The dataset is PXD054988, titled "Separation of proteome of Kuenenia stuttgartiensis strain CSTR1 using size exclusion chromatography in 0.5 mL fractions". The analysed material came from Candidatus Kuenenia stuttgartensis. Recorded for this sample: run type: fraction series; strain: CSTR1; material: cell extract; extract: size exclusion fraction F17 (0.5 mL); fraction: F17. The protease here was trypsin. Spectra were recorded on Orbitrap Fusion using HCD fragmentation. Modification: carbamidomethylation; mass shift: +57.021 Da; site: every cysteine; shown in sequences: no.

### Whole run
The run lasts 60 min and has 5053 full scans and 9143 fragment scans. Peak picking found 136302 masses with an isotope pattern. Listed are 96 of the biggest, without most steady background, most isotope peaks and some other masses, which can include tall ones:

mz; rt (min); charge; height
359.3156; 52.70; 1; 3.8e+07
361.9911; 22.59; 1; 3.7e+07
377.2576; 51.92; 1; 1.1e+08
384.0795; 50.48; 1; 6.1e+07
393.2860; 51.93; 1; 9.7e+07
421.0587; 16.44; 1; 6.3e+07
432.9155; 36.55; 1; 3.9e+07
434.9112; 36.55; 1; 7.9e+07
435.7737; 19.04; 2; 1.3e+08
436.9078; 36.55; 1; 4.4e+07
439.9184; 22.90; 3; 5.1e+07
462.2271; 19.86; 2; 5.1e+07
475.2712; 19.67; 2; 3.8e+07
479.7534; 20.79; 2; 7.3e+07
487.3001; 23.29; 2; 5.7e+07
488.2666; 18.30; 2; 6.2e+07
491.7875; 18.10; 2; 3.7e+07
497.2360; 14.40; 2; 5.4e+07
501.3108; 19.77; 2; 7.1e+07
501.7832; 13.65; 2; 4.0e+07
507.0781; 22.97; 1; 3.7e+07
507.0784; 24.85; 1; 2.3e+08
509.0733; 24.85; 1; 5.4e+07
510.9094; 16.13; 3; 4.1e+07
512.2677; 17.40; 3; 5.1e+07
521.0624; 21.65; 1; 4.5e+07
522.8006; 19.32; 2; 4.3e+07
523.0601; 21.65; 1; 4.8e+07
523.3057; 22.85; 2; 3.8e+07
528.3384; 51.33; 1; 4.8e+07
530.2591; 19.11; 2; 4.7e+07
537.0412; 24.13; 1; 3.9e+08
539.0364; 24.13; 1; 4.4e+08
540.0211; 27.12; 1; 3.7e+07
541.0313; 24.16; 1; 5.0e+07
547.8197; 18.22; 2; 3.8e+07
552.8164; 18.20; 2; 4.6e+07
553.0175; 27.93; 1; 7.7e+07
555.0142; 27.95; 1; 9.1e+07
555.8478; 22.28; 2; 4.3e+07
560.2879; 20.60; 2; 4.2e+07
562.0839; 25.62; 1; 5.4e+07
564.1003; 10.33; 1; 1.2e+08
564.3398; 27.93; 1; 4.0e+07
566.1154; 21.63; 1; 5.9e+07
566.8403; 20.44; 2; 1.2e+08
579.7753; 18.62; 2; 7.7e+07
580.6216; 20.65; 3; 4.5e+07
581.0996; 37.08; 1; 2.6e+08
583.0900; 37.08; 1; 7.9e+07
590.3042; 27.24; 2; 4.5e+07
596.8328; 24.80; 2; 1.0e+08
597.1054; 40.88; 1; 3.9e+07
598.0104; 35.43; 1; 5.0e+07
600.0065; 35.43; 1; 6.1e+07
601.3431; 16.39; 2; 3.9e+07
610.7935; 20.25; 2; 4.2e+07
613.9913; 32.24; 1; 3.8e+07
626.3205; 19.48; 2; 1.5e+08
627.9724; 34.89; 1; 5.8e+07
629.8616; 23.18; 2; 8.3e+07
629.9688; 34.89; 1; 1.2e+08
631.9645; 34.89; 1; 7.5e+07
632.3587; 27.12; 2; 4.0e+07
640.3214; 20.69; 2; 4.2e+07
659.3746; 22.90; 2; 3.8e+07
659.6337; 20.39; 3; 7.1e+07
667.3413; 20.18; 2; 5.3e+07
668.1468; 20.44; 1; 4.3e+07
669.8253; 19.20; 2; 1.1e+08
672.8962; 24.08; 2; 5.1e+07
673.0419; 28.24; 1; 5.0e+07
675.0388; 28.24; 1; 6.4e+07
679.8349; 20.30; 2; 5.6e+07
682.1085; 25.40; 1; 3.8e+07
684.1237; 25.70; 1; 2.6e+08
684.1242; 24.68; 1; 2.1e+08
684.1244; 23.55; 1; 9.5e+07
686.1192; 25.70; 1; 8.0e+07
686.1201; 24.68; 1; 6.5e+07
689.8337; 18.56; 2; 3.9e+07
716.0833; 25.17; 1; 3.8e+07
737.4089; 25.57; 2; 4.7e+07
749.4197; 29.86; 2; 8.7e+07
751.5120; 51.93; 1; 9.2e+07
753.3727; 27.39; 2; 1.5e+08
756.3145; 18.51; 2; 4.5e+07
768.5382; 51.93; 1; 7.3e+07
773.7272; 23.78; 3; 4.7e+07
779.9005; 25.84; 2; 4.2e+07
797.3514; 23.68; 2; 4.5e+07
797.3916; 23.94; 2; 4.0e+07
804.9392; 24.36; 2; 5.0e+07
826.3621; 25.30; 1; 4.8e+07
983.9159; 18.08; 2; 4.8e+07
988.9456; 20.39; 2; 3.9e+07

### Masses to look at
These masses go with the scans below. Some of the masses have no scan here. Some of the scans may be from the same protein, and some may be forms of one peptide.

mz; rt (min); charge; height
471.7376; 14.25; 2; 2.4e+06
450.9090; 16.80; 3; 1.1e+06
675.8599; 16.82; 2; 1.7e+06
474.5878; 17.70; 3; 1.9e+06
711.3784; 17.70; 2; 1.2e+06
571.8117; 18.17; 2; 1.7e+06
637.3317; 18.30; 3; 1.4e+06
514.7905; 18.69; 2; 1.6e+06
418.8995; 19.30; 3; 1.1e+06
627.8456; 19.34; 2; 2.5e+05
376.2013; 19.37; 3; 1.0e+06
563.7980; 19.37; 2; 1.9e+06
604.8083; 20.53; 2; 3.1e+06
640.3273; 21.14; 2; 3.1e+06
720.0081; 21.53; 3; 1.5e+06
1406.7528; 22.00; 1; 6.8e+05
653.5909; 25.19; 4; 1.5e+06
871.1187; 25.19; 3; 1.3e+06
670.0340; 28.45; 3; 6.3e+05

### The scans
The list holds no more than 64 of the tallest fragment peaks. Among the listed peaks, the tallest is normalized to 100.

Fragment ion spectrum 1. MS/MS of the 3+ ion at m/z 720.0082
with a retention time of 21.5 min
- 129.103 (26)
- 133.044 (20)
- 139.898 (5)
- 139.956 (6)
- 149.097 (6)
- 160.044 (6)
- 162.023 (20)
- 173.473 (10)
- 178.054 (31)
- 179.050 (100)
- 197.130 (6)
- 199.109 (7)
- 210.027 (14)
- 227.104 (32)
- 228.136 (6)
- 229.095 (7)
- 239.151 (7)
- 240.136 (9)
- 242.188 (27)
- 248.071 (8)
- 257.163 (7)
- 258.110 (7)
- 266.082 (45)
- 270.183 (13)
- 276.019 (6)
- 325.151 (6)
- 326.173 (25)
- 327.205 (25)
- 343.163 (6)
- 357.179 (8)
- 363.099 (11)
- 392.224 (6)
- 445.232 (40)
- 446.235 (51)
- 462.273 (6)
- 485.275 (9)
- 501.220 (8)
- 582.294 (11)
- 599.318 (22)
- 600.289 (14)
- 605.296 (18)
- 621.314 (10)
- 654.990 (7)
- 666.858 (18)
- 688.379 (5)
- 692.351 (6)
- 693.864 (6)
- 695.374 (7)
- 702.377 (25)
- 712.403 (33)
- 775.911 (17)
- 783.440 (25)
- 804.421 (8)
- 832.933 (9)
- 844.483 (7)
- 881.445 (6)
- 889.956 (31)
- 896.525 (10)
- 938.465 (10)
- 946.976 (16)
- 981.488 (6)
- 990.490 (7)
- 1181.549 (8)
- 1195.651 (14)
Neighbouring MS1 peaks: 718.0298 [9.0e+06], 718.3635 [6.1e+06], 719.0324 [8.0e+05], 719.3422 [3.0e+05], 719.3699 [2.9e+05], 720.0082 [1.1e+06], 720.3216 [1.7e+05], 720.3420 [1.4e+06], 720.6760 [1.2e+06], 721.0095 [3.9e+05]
Peptide candidates:
1) KQEVNIALNNAHAFGGNNSC | 0.99
Explained peaks: y1 = 179.050; y2 = 266.082; b6 = 712.403; b17²⁺ = 889.956; VNI internal = 327.205; b13²⁺ = 702.377; b7 = 783.440; b5 = 599.318; imm. C(cam) = 133.044; b12²⁺ = 666.858; b14²⁺ = 775.911; b18²⁺ = 946.976; b11 = 1195.651; y3-NH3 = 363.099; b5-NH3 = 582.294; b8 = 896.525; b18-NH3²⁺ = 938.465; b4 = 485.275; b2-NH3 = 240.136; b16²⁺ = 832.933; y2-H2O = 248.071; QEV internal = 357.179; b15²⁺ = 804.421; b2 = 257.163; b19²⁺ = 990.490; b6-NH3 = 695.374; QE internal = 258.110; b2-H2O = 239.151; NN internal = 229.095; b19-H2O²⁺ = 981.488; b7²⁺ = 392.224; b17-NH3²⁺ = 881.445; EVN internal = 343.163; EVN-H2O internal = 325.151; b13-NH3²⁺ = 693.864; NI internal = 228.136

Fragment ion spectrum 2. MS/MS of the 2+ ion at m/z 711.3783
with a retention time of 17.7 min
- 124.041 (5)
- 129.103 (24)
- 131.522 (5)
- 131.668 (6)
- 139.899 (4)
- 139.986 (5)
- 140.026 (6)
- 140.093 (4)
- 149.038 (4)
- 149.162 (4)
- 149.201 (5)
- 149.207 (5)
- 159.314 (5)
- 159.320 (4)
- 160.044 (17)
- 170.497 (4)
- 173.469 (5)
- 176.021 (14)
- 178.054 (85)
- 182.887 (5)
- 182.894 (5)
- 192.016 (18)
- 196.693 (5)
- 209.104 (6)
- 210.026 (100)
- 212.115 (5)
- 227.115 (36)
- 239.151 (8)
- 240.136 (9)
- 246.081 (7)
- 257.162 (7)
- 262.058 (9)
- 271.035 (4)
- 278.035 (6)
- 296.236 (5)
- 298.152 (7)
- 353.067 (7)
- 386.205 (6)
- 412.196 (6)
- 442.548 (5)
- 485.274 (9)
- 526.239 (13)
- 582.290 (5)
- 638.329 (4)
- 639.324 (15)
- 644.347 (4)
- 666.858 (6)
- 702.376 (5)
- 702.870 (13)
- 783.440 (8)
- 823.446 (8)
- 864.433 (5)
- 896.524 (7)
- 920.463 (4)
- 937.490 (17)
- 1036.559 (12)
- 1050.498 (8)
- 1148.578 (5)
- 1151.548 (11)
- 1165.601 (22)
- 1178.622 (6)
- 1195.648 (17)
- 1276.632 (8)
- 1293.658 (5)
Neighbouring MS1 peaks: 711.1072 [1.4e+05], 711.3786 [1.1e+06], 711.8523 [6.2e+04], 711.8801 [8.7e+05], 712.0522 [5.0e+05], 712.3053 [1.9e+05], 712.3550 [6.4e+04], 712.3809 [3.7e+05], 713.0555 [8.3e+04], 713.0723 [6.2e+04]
Compared with scan 1, this peptide measures about 736.26 Da lighter. The peaks in common include scan 1's b2, b4, b7, b8, b11 and b12²⁺.
Peptide candidates:
1) KQEVNIALNNAHA | 0.99
Explained peaks: y2 = 227.115; y11 = 1165.601; b11 = 1195.648; y9 = 937.490; y6 = 639.324; precursor-NH3²⁺ = 702.870; y5 = 526.239; y10 = 1036.559; b4 = 485.274; b2-NH3 = 240.136; y8 = 823.446; b2-H2O = 239.151; b7 = 783.440; y12-NH3 = 1276.632; b2 = 257.162; b8 = 896.524; y3 = 298.152; b11-NH3 = 1178.622; y4 = 412.196; b3 = 386.205; y2-H2O = 209.104; b12²⁺ = 666.858; b5-NH3 = 582.290; y12 = 1293.658; y11-NH3 = 1148.578; precursor-H2O²⁺ = 702.376; y12-H2O²⁺ = 638.329; y9-NH3 = 920.463

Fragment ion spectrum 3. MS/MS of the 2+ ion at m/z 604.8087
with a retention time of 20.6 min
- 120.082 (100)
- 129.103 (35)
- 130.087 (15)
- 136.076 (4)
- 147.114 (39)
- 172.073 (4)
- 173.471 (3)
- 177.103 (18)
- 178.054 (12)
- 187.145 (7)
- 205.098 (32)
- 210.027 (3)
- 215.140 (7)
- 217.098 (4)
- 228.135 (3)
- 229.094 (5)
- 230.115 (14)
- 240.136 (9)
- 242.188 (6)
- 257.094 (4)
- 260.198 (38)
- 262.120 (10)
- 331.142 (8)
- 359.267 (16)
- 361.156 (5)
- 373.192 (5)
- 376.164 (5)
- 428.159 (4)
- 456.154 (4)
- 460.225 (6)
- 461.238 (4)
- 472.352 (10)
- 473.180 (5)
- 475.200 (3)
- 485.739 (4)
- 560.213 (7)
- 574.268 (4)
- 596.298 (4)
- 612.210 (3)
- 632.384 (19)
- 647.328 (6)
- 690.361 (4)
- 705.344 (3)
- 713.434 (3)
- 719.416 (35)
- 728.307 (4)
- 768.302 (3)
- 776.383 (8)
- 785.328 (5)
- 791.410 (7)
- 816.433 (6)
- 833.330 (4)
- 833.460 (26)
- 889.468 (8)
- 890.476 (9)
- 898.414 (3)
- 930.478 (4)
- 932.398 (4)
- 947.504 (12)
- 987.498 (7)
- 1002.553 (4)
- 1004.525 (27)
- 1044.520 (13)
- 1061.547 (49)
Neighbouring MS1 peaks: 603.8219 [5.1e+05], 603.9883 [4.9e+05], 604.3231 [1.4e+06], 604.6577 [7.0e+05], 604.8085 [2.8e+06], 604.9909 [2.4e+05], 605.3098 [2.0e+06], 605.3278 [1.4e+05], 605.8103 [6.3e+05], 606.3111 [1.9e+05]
Peptide candidates:
1) FGGNNSCLVIK | 0.99
Explained peaks: imm. F = 120.082; y10 = 1061.547; y1 = 147.114; y2 = 260.198; y6 = 719.416; y1-H2O = 129.103; b2 = 205.098; y9 = 1004.525; y7 = 833.460; y5 = 632.384; a2 = 177.103; y3 = 359.267; y1-NH3 = 130.087; y10-NH3 = 1044.520; y8 = 947.504; b3 = 262.120; y4 = 472.352; b6-NH3 = 560.213; y9-NH3 = 987.498; y7-NH3 = 816.433; SCLV internal = 460.225; y2-H2O = 242.188; b4 = 376.164; b5-NH3 = 473.180; NN internal = 229.094; SCL internal = 361.156; CLV internal = 373.192; precursor-NH3²⁺ = 596.298; b8-NH3 = 833.330; b9-NH3 = 932.398; GN internal = 172.073; y8-NH3 = 930.478; NSCL internal = 475.200

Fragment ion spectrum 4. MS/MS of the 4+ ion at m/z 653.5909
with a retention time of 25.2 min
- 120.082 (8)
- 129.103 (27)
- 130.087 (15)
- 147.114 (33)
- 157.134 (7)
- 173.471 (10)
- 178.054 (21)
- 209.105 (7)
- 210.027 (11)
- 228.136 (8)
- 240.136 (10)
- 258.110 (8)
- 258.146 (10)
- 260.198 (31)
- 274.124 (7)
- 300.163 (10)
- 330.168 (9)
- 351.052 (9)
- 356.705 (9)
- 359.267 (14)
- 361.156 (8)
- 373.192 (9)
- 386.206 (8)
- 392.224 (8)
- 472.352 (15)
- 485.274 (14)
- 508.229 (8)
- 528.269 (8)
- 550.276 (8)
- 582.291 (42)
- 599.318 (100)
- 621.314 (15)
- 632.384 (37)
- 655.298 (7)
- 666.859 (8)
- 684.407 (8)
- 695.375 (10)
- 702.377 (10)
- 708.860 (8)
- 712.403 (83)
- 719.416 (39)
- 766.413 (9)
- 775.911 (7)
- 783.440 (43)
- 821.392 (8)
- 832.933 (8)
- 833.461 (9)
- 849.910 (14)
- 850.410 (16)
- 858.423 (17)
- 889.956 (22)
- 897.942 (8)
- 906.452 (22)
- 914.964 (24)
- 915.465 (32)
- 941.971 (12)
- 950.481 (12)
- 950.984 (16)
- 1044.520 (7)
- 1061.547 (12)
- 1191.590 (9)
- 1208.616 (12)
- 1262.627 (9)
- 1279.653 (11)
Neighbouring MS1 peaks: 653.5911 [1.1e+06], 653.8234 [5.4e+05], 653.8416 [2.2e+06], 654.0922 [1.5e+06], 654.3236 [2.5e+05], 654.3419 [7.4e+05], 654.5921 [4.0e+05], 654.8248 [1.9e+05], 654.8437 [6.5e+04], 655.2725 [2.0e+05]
Compared with scan 1, the neutral mass is about 453.33 Da heavier. Shared peaks include that scan's b6, b7, b7²⁺, b12²⁺, b13²⁺, b14²⁺, b16²⁺ and b17²⁺. Moved by the same mass: scan 1's y1 to 632.384 (y5 here), y2 to 719.416 (y6 here).
Peptide candidates:
1) KQEVNIALNNAHAFGGNNSCLVIK | 0.99
Explained peaks: b5 = 599.318; b6 = 712.403; b7 = 783.440; b5-NH3 = 582.291; y6 = 719.416; y5 = 632.384; y1 = 147.114; y17²⁺ isotope = 915.465; y2 = 260.198; y1-H2O = 129.103; y17²⁺ = 914.964; y17-NH3²⁺ = 906.452; b17²⁺ = 889.956; y16²⁺ = 858.423; y16-NH3²⁺ isotope = 850.410; y18²⁺ isotope = 950.984; y1-NH3 = 130.087; y4 = 472.352; y3 = 359.267; y16-NH3²⁺ = 849.910; b4 = 485.274; y18-NH3²⁺ = 941.971; y11 = 1208.616; y10 = 1061.547; y18²⁺ = 950.481; y12 = 1279.653; b13²⁺ = 702.377; b6-NH3 = 695.375; b5²⁺ = 300.163; b2-NH3 = 240.136; b6²⁺ = 356.705; y7 = 833.461; b7-NH3 = 766.413; y11-NH3 = 1191.590; CLV internal = 373.192; y12-NH3 = 1262.627; b16²⁺ = 832.933; SCL internal = 361.156; b7²⁺ = 392.224; b3 = 386.206; imm. F = 120.082; b12²⁺ = 666.859; QE internal = 258.110; NI internal = 228.136; y13²⁺ = 708.860; a6 = 684.407; y10-NH3 = 1044.520; CL internal = 274.124; b14²⁺ = 775.911; AH internal = 209.105

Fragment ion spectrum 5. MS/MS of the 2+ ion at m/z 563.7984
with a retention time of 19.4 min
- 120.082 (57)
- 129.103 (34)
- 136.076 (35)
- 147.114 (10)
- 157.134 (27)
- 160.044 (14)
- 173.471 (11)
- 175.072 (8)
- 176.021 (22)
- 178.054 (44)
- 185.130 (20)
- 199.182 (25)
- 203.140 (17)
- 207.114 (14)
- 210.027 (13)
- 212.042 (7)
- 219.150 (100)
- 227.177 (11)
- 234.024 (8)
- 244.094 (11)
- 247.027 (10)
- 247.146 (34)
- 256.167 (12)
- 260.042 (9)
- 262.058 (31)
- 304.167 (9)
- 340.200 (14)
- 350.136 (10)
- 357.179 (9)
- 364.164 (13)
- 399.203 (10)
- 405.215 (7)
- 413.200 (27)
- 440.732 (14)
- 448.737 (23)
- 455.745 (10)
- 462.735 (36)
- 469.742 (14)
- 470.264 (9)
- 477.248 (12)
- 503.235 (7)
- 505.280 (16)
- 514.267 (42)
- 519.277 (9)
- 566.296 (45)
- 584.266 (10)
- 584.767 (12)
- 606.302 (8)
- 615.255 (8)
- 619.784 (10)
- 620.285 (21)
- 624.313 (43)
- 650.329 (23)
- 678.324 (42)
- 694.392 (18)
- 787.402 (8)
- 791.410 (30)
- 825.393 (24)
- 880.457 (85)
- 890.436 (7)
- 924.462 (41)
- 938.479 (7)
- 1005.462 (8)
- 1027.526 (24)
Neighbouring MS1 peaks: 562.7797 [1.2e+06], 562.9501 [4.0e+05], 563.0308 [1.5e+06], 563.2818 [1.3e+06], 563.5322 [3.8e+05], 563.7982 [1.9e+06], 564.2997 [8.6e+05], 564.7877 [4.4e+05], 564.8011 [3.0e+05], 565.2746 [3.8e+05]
Peptide candidates:
1) VFGEKPEHLA | 0.99
Explained peaks: a2 = 219.150; y8 = 880.457; imm. F = 120.082; y5 = 566.296; y9²⁺ = 514.267; b8 = 924.462; b8²⁺ = 462.735; b2 = 247.146; y9 = 1027.526; y2-H2O = 185.130; y6 = 694.392; y2 = 203.140; y8²⁺ = 440.732; y3 = 340.200; PEH internal = 364.164; PEHL internal = 477.248; b3 = 304.167; b9²⁺ = 519.277; b7 = 787.402

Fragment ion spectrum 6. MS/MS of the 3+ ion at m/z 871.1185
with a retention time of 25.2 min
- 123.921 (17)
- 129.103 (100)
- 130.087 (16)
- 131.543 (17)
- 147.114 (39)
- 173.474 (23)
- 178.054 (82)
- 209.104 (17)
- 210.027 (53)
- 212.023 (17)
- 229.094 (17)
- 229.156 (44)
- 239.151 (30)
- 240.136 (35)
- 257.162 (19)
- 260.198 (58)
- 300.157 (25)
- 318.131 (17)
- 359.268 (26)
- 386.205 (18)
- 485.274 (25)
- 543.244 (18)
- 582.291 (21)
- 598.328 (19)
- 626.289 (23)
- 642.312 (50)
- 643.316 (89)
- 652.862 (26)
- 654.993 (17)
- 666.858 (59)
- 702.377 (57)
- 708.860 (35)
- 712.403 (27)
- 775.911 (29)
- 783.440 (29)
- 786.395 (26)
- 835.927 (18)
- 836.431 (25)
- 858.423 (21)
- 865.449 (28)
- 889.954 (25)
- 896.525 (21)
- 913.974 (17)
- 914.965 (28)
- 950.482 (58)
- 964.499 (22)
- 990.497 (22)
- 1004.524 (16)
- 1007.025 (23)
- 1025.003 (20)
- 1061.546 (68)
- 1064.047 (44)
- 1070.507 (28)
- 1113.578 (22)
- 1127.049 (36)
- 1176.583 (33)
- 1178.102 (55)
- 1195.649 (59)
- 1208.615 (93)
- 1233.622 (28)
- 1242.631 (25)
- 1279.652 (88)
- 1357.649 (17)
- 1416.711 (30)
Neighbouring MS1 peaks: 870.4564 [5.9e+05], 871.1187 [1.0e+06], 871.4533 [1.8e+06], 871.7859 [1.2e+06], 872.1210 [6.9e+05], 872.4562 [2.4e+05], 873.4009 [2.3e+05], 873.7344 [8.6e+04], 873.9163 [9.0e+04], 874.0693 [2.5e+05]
Same neutral mass as scan 4, in a different charge state and at about the same time. The peaks in common include that scan's y3, y10, y11, y12, y13²⁺, y16²⁺, y17²⁺ and y18²⁺.
Peptide candidates:
1) KQEVNIALNNAHAFGGNNSCLVIK | 0.99
Explained peaks: y1-H2O = 129.103; y11 = 1208.615; y12 = 1279.652; y10 = 1061.546; b11 = 1195.649; b12²⁺ = 666.858; y2 = 260.198; y18²⁺ = 950.482; b13²⁺ = 702.377; y22²⁺ = 1178.102; y20²⁺ = 1064.047; y1 = 147.114; b21²⁺ = 1127.049; b2-NH3 = 240.136; y13²⁺ = 708.860; b22²⁺ = 1176.583; y13 = 1416.711; b2-H2O = 239.151; b14²⁺ = 775.911; b7 = 783.440; y23-NH3²⁺ = 1233.622; precursor-NH3³⁺ = 865.449; y17²⁺ = 914.965; b20²⁺ = 1070.507; b6 = 712.403; y3 = 359.268; b17²⁺ = 889.954; b4 = 485.274; y19²⁺ = 1007.025; y21²⁺ = 1113.578; b19²⁺ = 990.497; y16²⁺ = 858.423; b8 = 896.525; b5-NH3 = 582.291; b2 = 257.162; b11²⁺ = 598.328; b3 = 386.205; AH internal = 209.104; NN internal = 229.094; y9 = 1004.524; y1-NH3 = 130.087

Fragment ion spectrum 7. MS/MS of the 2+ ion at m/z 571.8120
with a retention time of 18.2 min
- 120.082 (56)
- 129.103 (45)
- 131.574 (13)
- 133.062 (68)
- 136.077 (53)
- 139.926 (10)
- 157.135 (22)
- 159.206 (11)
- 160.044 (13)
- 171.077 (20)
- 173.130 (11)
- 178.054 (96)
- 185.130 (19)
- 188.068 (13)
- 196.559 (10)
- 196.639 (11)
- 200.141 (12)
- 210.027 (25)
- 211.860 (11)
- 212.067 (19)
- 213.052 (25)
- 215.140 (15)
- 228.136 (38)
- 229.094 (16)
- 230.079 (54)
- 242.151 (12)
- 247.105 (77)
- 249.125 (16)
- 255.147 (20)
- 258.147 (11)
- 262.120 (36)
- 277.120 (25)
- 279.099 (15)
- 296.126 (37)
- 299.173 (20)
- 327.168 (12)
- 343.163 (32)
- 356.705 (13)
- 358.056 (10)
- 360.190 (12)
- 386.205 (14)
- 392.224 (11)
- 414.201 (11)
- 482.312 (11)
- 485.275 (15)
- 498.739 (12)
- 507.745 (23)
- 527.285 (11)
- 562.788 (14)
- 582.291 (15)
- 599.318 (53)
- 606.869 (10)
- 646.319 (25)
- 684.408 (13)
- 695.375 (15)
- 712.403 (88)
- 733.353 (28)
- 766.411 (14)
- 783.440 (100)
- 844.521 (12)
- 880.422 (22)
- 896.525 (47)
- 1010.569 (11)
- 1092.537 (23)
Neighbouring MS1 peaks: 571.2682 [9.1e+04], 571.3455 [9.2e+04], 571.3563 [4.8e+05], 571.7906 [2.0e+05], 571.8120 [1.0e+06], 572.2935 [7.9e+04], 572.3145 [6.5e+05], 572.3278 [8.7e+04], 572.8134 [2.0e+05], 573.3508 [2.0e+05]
Relative to scan 2, this peptide measures about 279.13 Da lighter. The peaks in common include that scan's b3, b4, b7 and b8. Moved by the same mass: that scan's y4 to 133.062 (y1 here), y5 to 247.105 (y2 here), y6 to 360.190 (y3 here).
Peptide candidates:
1) KQEVNIALNN | 0.99
Explained peaks: b7 = 783.440; b6 = 712.403; y2 = 247.105; y1 = 133.062; y2-NH3 = 230.079; b5 = 599.318; b8 = 896.525; NI internal = 228.136; y3-NH3 = 343.163; IA-CO internal = 157.135; NIA internal = 299.173; IA internal = 185.130; y2-H2O = 229.094; b4 = 485.275; b6-NH3 = 695.375; b5-NH3 = 582.291; b7-NH3 = 766.411; b3 = 386.205; a6 = 684.408; b6²⁺ = 356.705; y3 = 360.190; NI-CO internal = 200.141; b9 = 1010.569; y5-NH3 = 527.285; b7²⁺ = 392.224; y4-NH3 = 414.201

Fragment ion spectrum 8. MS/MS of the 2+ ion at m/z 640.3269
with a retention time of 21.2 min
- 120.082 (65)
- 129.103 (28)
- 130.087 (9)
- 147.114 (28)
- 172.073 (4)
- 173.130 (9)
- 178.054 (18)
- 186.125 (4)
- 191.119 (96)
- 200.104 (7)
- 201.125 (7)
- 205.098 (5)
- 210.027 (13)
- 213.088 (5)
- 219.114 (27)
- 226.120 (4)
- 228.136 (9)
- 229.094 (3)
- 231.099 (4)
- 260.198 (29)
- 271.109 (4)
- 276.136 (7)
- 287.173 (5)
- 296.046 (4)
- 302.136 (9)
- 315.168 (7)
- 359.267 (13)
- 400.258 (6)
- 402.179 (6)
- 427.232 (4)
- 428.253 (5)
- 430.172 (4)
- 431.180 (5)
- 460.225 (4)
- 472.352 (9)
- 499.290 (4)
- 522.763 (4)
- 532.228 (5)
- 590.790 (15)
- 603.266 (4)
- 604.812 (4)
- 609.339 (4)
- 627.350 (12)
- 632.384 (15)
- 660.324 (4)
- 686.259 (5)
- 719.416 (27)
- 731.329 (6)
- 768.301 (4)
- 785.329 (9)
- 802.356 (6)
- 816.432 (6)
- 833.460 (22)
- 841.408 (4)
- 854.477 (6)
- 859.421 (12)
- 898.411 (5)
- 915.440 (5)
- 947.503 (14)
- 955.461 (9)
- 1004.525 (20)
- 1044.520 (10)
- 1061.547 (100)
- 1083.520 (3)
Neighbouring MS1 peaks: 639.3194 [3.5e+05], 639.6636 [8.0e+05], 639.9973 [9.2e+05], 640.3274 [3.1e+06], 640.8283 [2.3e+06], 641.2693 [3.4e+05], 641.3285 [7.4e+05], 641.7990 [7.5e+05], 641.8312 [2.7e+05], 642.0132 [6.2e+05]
Against scan 3, this peptide measures about 71.04 Da heavier. Shared peaks include scan 3's y3, y4, y5, y6, y7, y8, y9 and y10. Moved by the same mass: that scan's b2 to 276.136 (b3 here).
Peptide candidates:
1) AFGGNNSCLVIK | 0.99
Explained peaks: y10 = 1061.547; a2 = 191.119; imm. F = 120.082; y2 = 260.198; y1-H2O = 129.103; y1 = 147.114; b2 = 219.114; y6 = 719.416; y7 = 833.460; y9 = 1004.525; y5 = 632.384; y8 = 947.503; y3 = 359.267; y10-NH3 = 1044.520; y1-NH3 = 130.087; y4 = 472.352; b3 = 276.136; y7-NH3 = 816.432; FG internal = 205.098; y11²⁺ = 604.812; SCLV internal = 460.225; b5-NH3 = 430.172; y10-NH3²⁺ = 522.763; GN internal = 172.073; NN internal = 229.094

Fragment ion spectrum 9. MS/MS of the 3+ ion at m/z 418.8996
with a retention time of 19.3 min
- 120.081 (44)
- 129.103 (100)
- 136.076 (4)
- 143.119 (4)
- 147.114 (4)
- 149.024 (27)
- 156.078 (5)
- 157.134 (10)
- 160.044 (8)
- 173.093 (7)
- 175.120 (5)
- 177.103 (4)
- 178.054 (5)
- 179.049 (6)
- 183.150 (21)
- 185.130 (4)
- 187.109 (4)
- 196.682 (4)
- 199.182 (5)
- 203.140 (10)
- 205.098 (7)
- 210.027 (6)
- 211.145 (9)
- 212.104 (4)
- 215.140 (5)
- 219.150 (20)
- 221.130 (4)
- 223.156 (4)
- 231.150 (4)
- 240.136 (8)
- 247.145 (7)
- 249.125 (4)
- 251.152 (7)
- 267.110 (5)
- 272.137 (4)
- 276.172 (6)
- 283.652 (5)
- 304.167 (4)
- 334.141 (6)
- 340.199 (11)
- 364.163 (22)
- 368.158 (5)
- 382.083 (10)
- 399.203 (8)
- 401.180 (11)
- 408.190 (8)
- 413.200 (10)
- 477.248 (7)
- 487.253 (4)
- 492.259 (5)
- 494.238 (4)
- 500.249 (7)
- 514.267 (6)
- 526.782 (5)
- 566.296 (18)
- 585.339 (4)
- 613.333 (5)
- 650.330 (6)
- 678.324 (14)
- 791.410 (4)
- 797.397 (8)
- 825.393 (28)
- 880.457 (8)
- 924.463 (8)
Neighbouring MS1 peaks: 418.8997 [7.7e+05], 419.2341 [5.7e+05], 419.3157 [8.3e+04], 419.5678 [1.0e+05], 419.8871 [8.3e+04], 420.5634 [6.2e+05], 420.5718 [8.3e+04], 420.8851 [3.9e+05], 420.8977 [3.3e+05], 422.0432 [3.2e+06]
Against scan 5, this peptide measures about 128.09 Da heavier. The peaks in common include scan 5's y2, y3, y5, y8 and y9²⁺. Shifted by that mass, divided by the ion's charge: scan 5's b8²⁺ to 526.782 (b9²⁺ here).
Peptide candidates:
1) KVFGEKPEHLA | 0.85
Explained peaks: imm. F = 120.081; y5 = 566.296; y3 = 340.199; y2 = 203.140; b2-NH3 = 211.145; y8 = 880.457; y9²⁺ = 514.267; y5²⁺ = 283.652; b9²⁺ = 526.782; y2-H2O = 185.130

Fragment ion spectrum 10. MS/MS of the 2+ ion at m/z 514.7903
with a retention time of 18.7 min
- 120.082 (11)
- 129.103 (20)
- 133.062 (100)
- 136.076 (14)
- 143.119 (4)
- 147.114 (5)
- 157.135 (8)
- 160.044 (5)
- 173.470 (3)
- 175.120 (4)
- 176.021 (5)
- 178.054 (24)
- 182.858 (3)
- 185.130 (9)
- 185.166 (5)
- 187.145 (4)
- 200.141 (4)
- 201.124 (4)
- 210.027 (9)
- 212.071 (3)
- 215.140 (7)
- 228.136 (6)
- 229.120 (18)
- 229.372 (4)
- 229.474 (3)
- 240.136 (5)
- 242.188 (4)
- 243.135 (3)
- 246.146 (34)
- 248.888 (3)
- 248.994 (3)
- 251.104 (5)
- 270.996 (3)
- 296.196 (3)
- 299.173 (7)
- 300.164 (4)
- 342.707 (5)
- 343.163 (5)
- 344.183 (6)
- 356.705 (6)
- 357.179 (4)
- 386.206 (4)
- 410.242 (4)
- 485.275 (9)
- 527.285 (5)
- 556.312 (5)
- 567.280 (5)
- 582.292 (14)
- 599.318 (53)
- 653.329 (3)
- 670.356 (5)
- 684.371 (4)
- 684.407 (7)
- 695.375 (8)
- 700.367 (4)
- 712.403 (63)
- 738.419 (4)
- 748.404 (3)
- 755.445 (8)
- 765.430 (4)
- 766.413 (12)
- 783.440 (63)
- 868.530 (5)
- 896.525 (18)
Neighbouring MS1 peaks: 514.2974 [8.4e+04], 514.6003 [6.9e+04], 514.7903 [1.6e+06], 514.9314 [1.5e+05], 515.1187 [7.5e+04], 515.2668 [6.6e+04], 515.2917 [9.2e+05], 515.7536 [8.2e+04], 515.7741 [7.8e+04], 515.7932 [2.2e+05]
Compared with scan 7, this peptide measures about 114.04 Da lighter. The peaks in common include scan 7's b3, b4, b5, b6, b6²⁺, b7, b8 and y1. Moved by the same mass: that scan's y3 to 246.146 (y2 here).
Peptide candidates:
1) KQEVNIALN | 0.99
Explained peaks: y1 = 133.062; b7 = 783.440; b6 = 712.403; b5 = 599.318; y2 = 246.146; b8 = 896.525; y2-NH3 = 229.120; b5-NH3 = 582.292; b7-NH3 = 766.413; IA internal = 185.130; b4 = 485.275; IA-CO internal = 157.135; a7 = 755.445; b6-NH3 = 695.375; y3-H2O = 299.173; a6 = 684.407; y2-H2O = 228.136; b6²⁺ = 356.705; EVN internal = 343.163; a8 = 868.530; y5-NH3 = 527.285; b2-NH3 = 240.136; b5²⁺ = 300.164; b3 = 386.206; QEV internal = 357.179; b7-H2O = 765.430

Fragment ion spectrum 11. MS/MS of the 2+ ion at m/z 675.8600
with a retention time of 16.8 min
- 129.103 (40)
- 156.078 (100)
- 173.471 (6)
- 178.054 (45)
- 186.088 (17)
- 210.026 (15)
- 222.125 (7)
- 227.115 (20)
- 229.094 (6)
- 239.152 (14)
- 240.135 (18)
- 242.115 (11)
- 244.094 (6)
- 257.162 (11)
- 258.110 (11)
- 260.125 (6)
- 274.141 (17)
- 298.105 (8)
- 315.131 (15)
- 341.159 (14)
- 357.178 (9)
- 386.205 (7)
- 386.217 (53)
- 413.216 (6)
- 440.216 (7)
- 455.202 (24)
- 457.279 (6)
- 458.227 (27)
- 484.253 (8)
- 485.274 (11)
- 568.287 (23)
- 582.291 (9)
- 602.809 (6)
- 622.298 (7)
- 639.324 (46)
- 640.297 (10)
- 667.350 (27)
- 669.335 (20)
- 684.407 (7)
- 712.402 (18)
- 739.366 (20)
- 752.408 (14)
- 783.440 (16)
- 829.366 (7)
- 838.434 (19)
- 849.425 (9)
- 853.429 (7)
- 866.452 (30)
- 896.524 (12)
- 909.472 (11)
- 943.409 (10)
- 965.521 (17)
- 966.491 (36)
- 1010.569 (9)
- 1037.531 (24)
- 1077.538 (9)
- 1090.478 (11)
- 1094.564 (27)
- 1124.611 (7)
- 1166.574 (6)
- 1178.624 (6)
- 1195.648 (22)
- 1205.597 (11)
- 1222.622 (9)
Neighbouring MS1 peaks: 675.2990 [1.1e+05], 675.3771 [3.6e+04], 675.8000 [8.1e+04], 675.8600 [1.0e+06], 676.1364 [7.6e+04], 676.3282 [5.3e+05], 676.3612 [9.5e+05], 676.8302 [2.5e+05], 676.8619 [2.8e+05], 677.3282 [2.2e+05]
Against scan 2, the neutral mass is about 71.04 Da lighter. Shared peaks include scan 2's b2, b3, b4, b7, b8 and b11. Moved by the same mass: that scan's y2 to 156.078 (y1 here), y3 to 227.115 (y2 here), y4 to 341.159 (y3 here), y5 to 455.202 (y4 here), y6 to 568.287 (y5 here).
Peptide candidates:
1) KQEVNIALNNAH | 0.99
Explained peaks: y1 = 156.078; y6 = 639.324; y8 = 866.452; y10 = 1094.564; precursor-NH3²⁺ = 667.350; y4 = 455.202; y5 = 568.287; b11 = 1195.648; y2 = 227.115; b6 = 712.402; b2-NH3 = 240.135; y9 = 965.521; NA internal = 186.088; b7 = 783.440; y3 = 341.159; b2-H2O = 239.152; y7 = 752.408; b8 = 896.524; y11-NH3 = 1205.597; QE internal = 258.110; b2 = 257.162; b4 = 485.274; y10-NH3 = 1077.538; b9 = 1010.569; y11 = 1222.622; y8-NH3 = 849.425; b5-NH3 = 582.291; QEV internal = 357.178; b10 = 1124.611; a6 = 684.407; y6-NH3 = 622.298; b3 = 386.205; NN internal = 229.094; ALNN internal = 413.216; a4 = 457.279; b11-NH3 = 1178.624; y11-H2O²⁺ = 602.809

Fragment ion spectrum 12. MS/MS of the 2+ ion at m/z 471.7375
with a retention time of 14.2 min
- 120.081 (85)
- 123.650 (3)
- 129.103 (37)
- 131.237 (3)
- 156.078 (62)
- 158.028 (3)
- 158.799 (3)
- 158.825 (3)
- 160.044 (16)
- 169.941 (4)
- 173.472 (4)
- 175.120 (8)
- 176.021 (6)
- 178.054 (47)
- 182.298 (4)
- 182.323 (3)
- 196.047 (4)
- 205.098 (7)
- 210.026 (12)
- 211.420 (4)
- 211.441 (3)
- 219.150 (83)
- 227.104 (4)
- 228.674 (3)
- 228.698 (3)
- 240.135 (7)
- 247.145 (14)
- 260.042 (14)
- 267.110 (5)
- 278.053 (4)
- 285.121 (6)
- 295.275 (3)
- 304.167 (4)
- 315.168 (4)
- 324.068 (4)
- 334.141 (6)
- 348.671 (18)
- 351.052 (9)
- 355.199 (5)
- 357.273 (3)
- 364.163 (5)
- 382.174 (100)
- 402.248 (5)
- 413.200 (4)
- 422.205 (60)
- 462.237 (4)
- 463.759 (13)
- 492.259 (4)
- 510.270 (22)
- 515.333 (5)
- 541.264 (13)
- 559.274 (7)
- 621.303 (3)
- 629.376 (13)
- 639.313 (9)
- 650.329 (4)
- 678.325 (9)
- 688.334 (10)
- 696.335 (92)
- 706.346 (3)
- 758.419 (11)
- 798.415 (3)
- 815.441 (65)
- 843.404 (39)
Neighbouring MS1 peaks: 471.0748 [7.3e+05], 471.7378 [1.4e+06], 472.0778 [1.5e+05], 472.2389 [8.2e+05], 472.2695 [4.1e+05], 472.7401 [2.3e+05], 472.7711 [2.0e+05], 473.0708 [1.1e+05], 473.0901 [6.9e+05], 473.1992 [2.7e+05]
Compared with scan 5, this peptide measures about 184.12 Da lighter. Recurring here: that scan's b2 and b3. Shifted by that mass, divided by the ion's charge: that scan's y3 to 156.078 (y1 here), y5 to 382.174 (y3 here), y6 to 510.270 (y4 here), y8 to 696.335 (y6 here), y8²⁺ to 348.671 (y6²⁺ here).
Peptide candidates:
1) VFGEKPEH | 0.99
Explained peaks: y3 = 382.174; y6 = 696.335; imm. F = 120.081; a2 = 219.150; y1 = 156.078; y7²⁺ = 422.205; y7 = 843.404; y4 = 510.270; y6²⁺ = 348.671; b2 = 247.145; y5 = 639.313; y6-H2O = 678.325; FG internal = 205.098; y2 = 285.121; FGE internal = 334.141; y3-H2O = 364.163; EKP internal = 355.199; y2-H2O = 267.110; GEK internal = 315.168; PE internal = 227.104; y4-H2O = 492.259; FGEK internal = 462.237; b3 = 304.167; y7-H2O²⁺ = 413.200; y5-H2O = 621.303

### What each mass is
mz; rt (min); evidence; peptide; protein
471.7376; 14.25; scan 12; VFGEKPEH; fabF
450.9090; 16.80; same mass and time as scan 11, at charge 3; KQEVNIALNNAH; fabF
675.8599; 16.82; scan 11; KQEVNIALNNAH; fabF
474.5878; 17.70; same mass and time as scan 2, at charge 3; KQEVNIALNNAHA; fabF
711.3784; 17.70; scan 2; KQEVNIALNNAHA; fabF
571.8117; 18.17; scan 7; KQEVNIALNN; fabF
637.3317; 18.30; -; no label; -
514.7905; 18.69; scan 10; KQEVNIALN; fabF
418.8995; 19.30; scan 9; KVFGEKPEHLA; fabF
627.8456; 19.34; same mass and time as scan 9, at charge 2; KVFGEKPEHLA; fabF
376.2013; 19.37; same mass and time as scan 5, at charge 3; VFGEKPEHLA; fabF
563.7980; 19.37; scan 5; VFGEKPEHLA; fabF
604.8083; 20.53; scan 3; FGGNNSCLVIK; fabF
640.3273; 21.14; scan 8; AFGGNNSCLVIK; fabF
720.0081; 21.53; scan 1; KQEVNIALNNAHAFGGNNSC; fabF
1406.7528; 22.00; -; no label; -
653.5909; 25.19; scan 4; KQEVNIALNNAHAFGGNNSCLVIK; fabF
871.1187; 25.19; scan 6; KQEVNIALNNAHAFGGNNSCLVIK; fabF
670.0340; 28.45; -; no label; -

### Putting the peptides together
- Scans 1, 2, 3, 4, 5, 6, 7, 8, 9, 10, 11 and 12: 11 peptides of 3-oxoacyl-[acyl-carrier-protein] synthase 2 (fabF, Q1Q2X4, Kuenenia stuttgartiensis). These scans cover residues 313-323 and 379-402 of its 406 residues.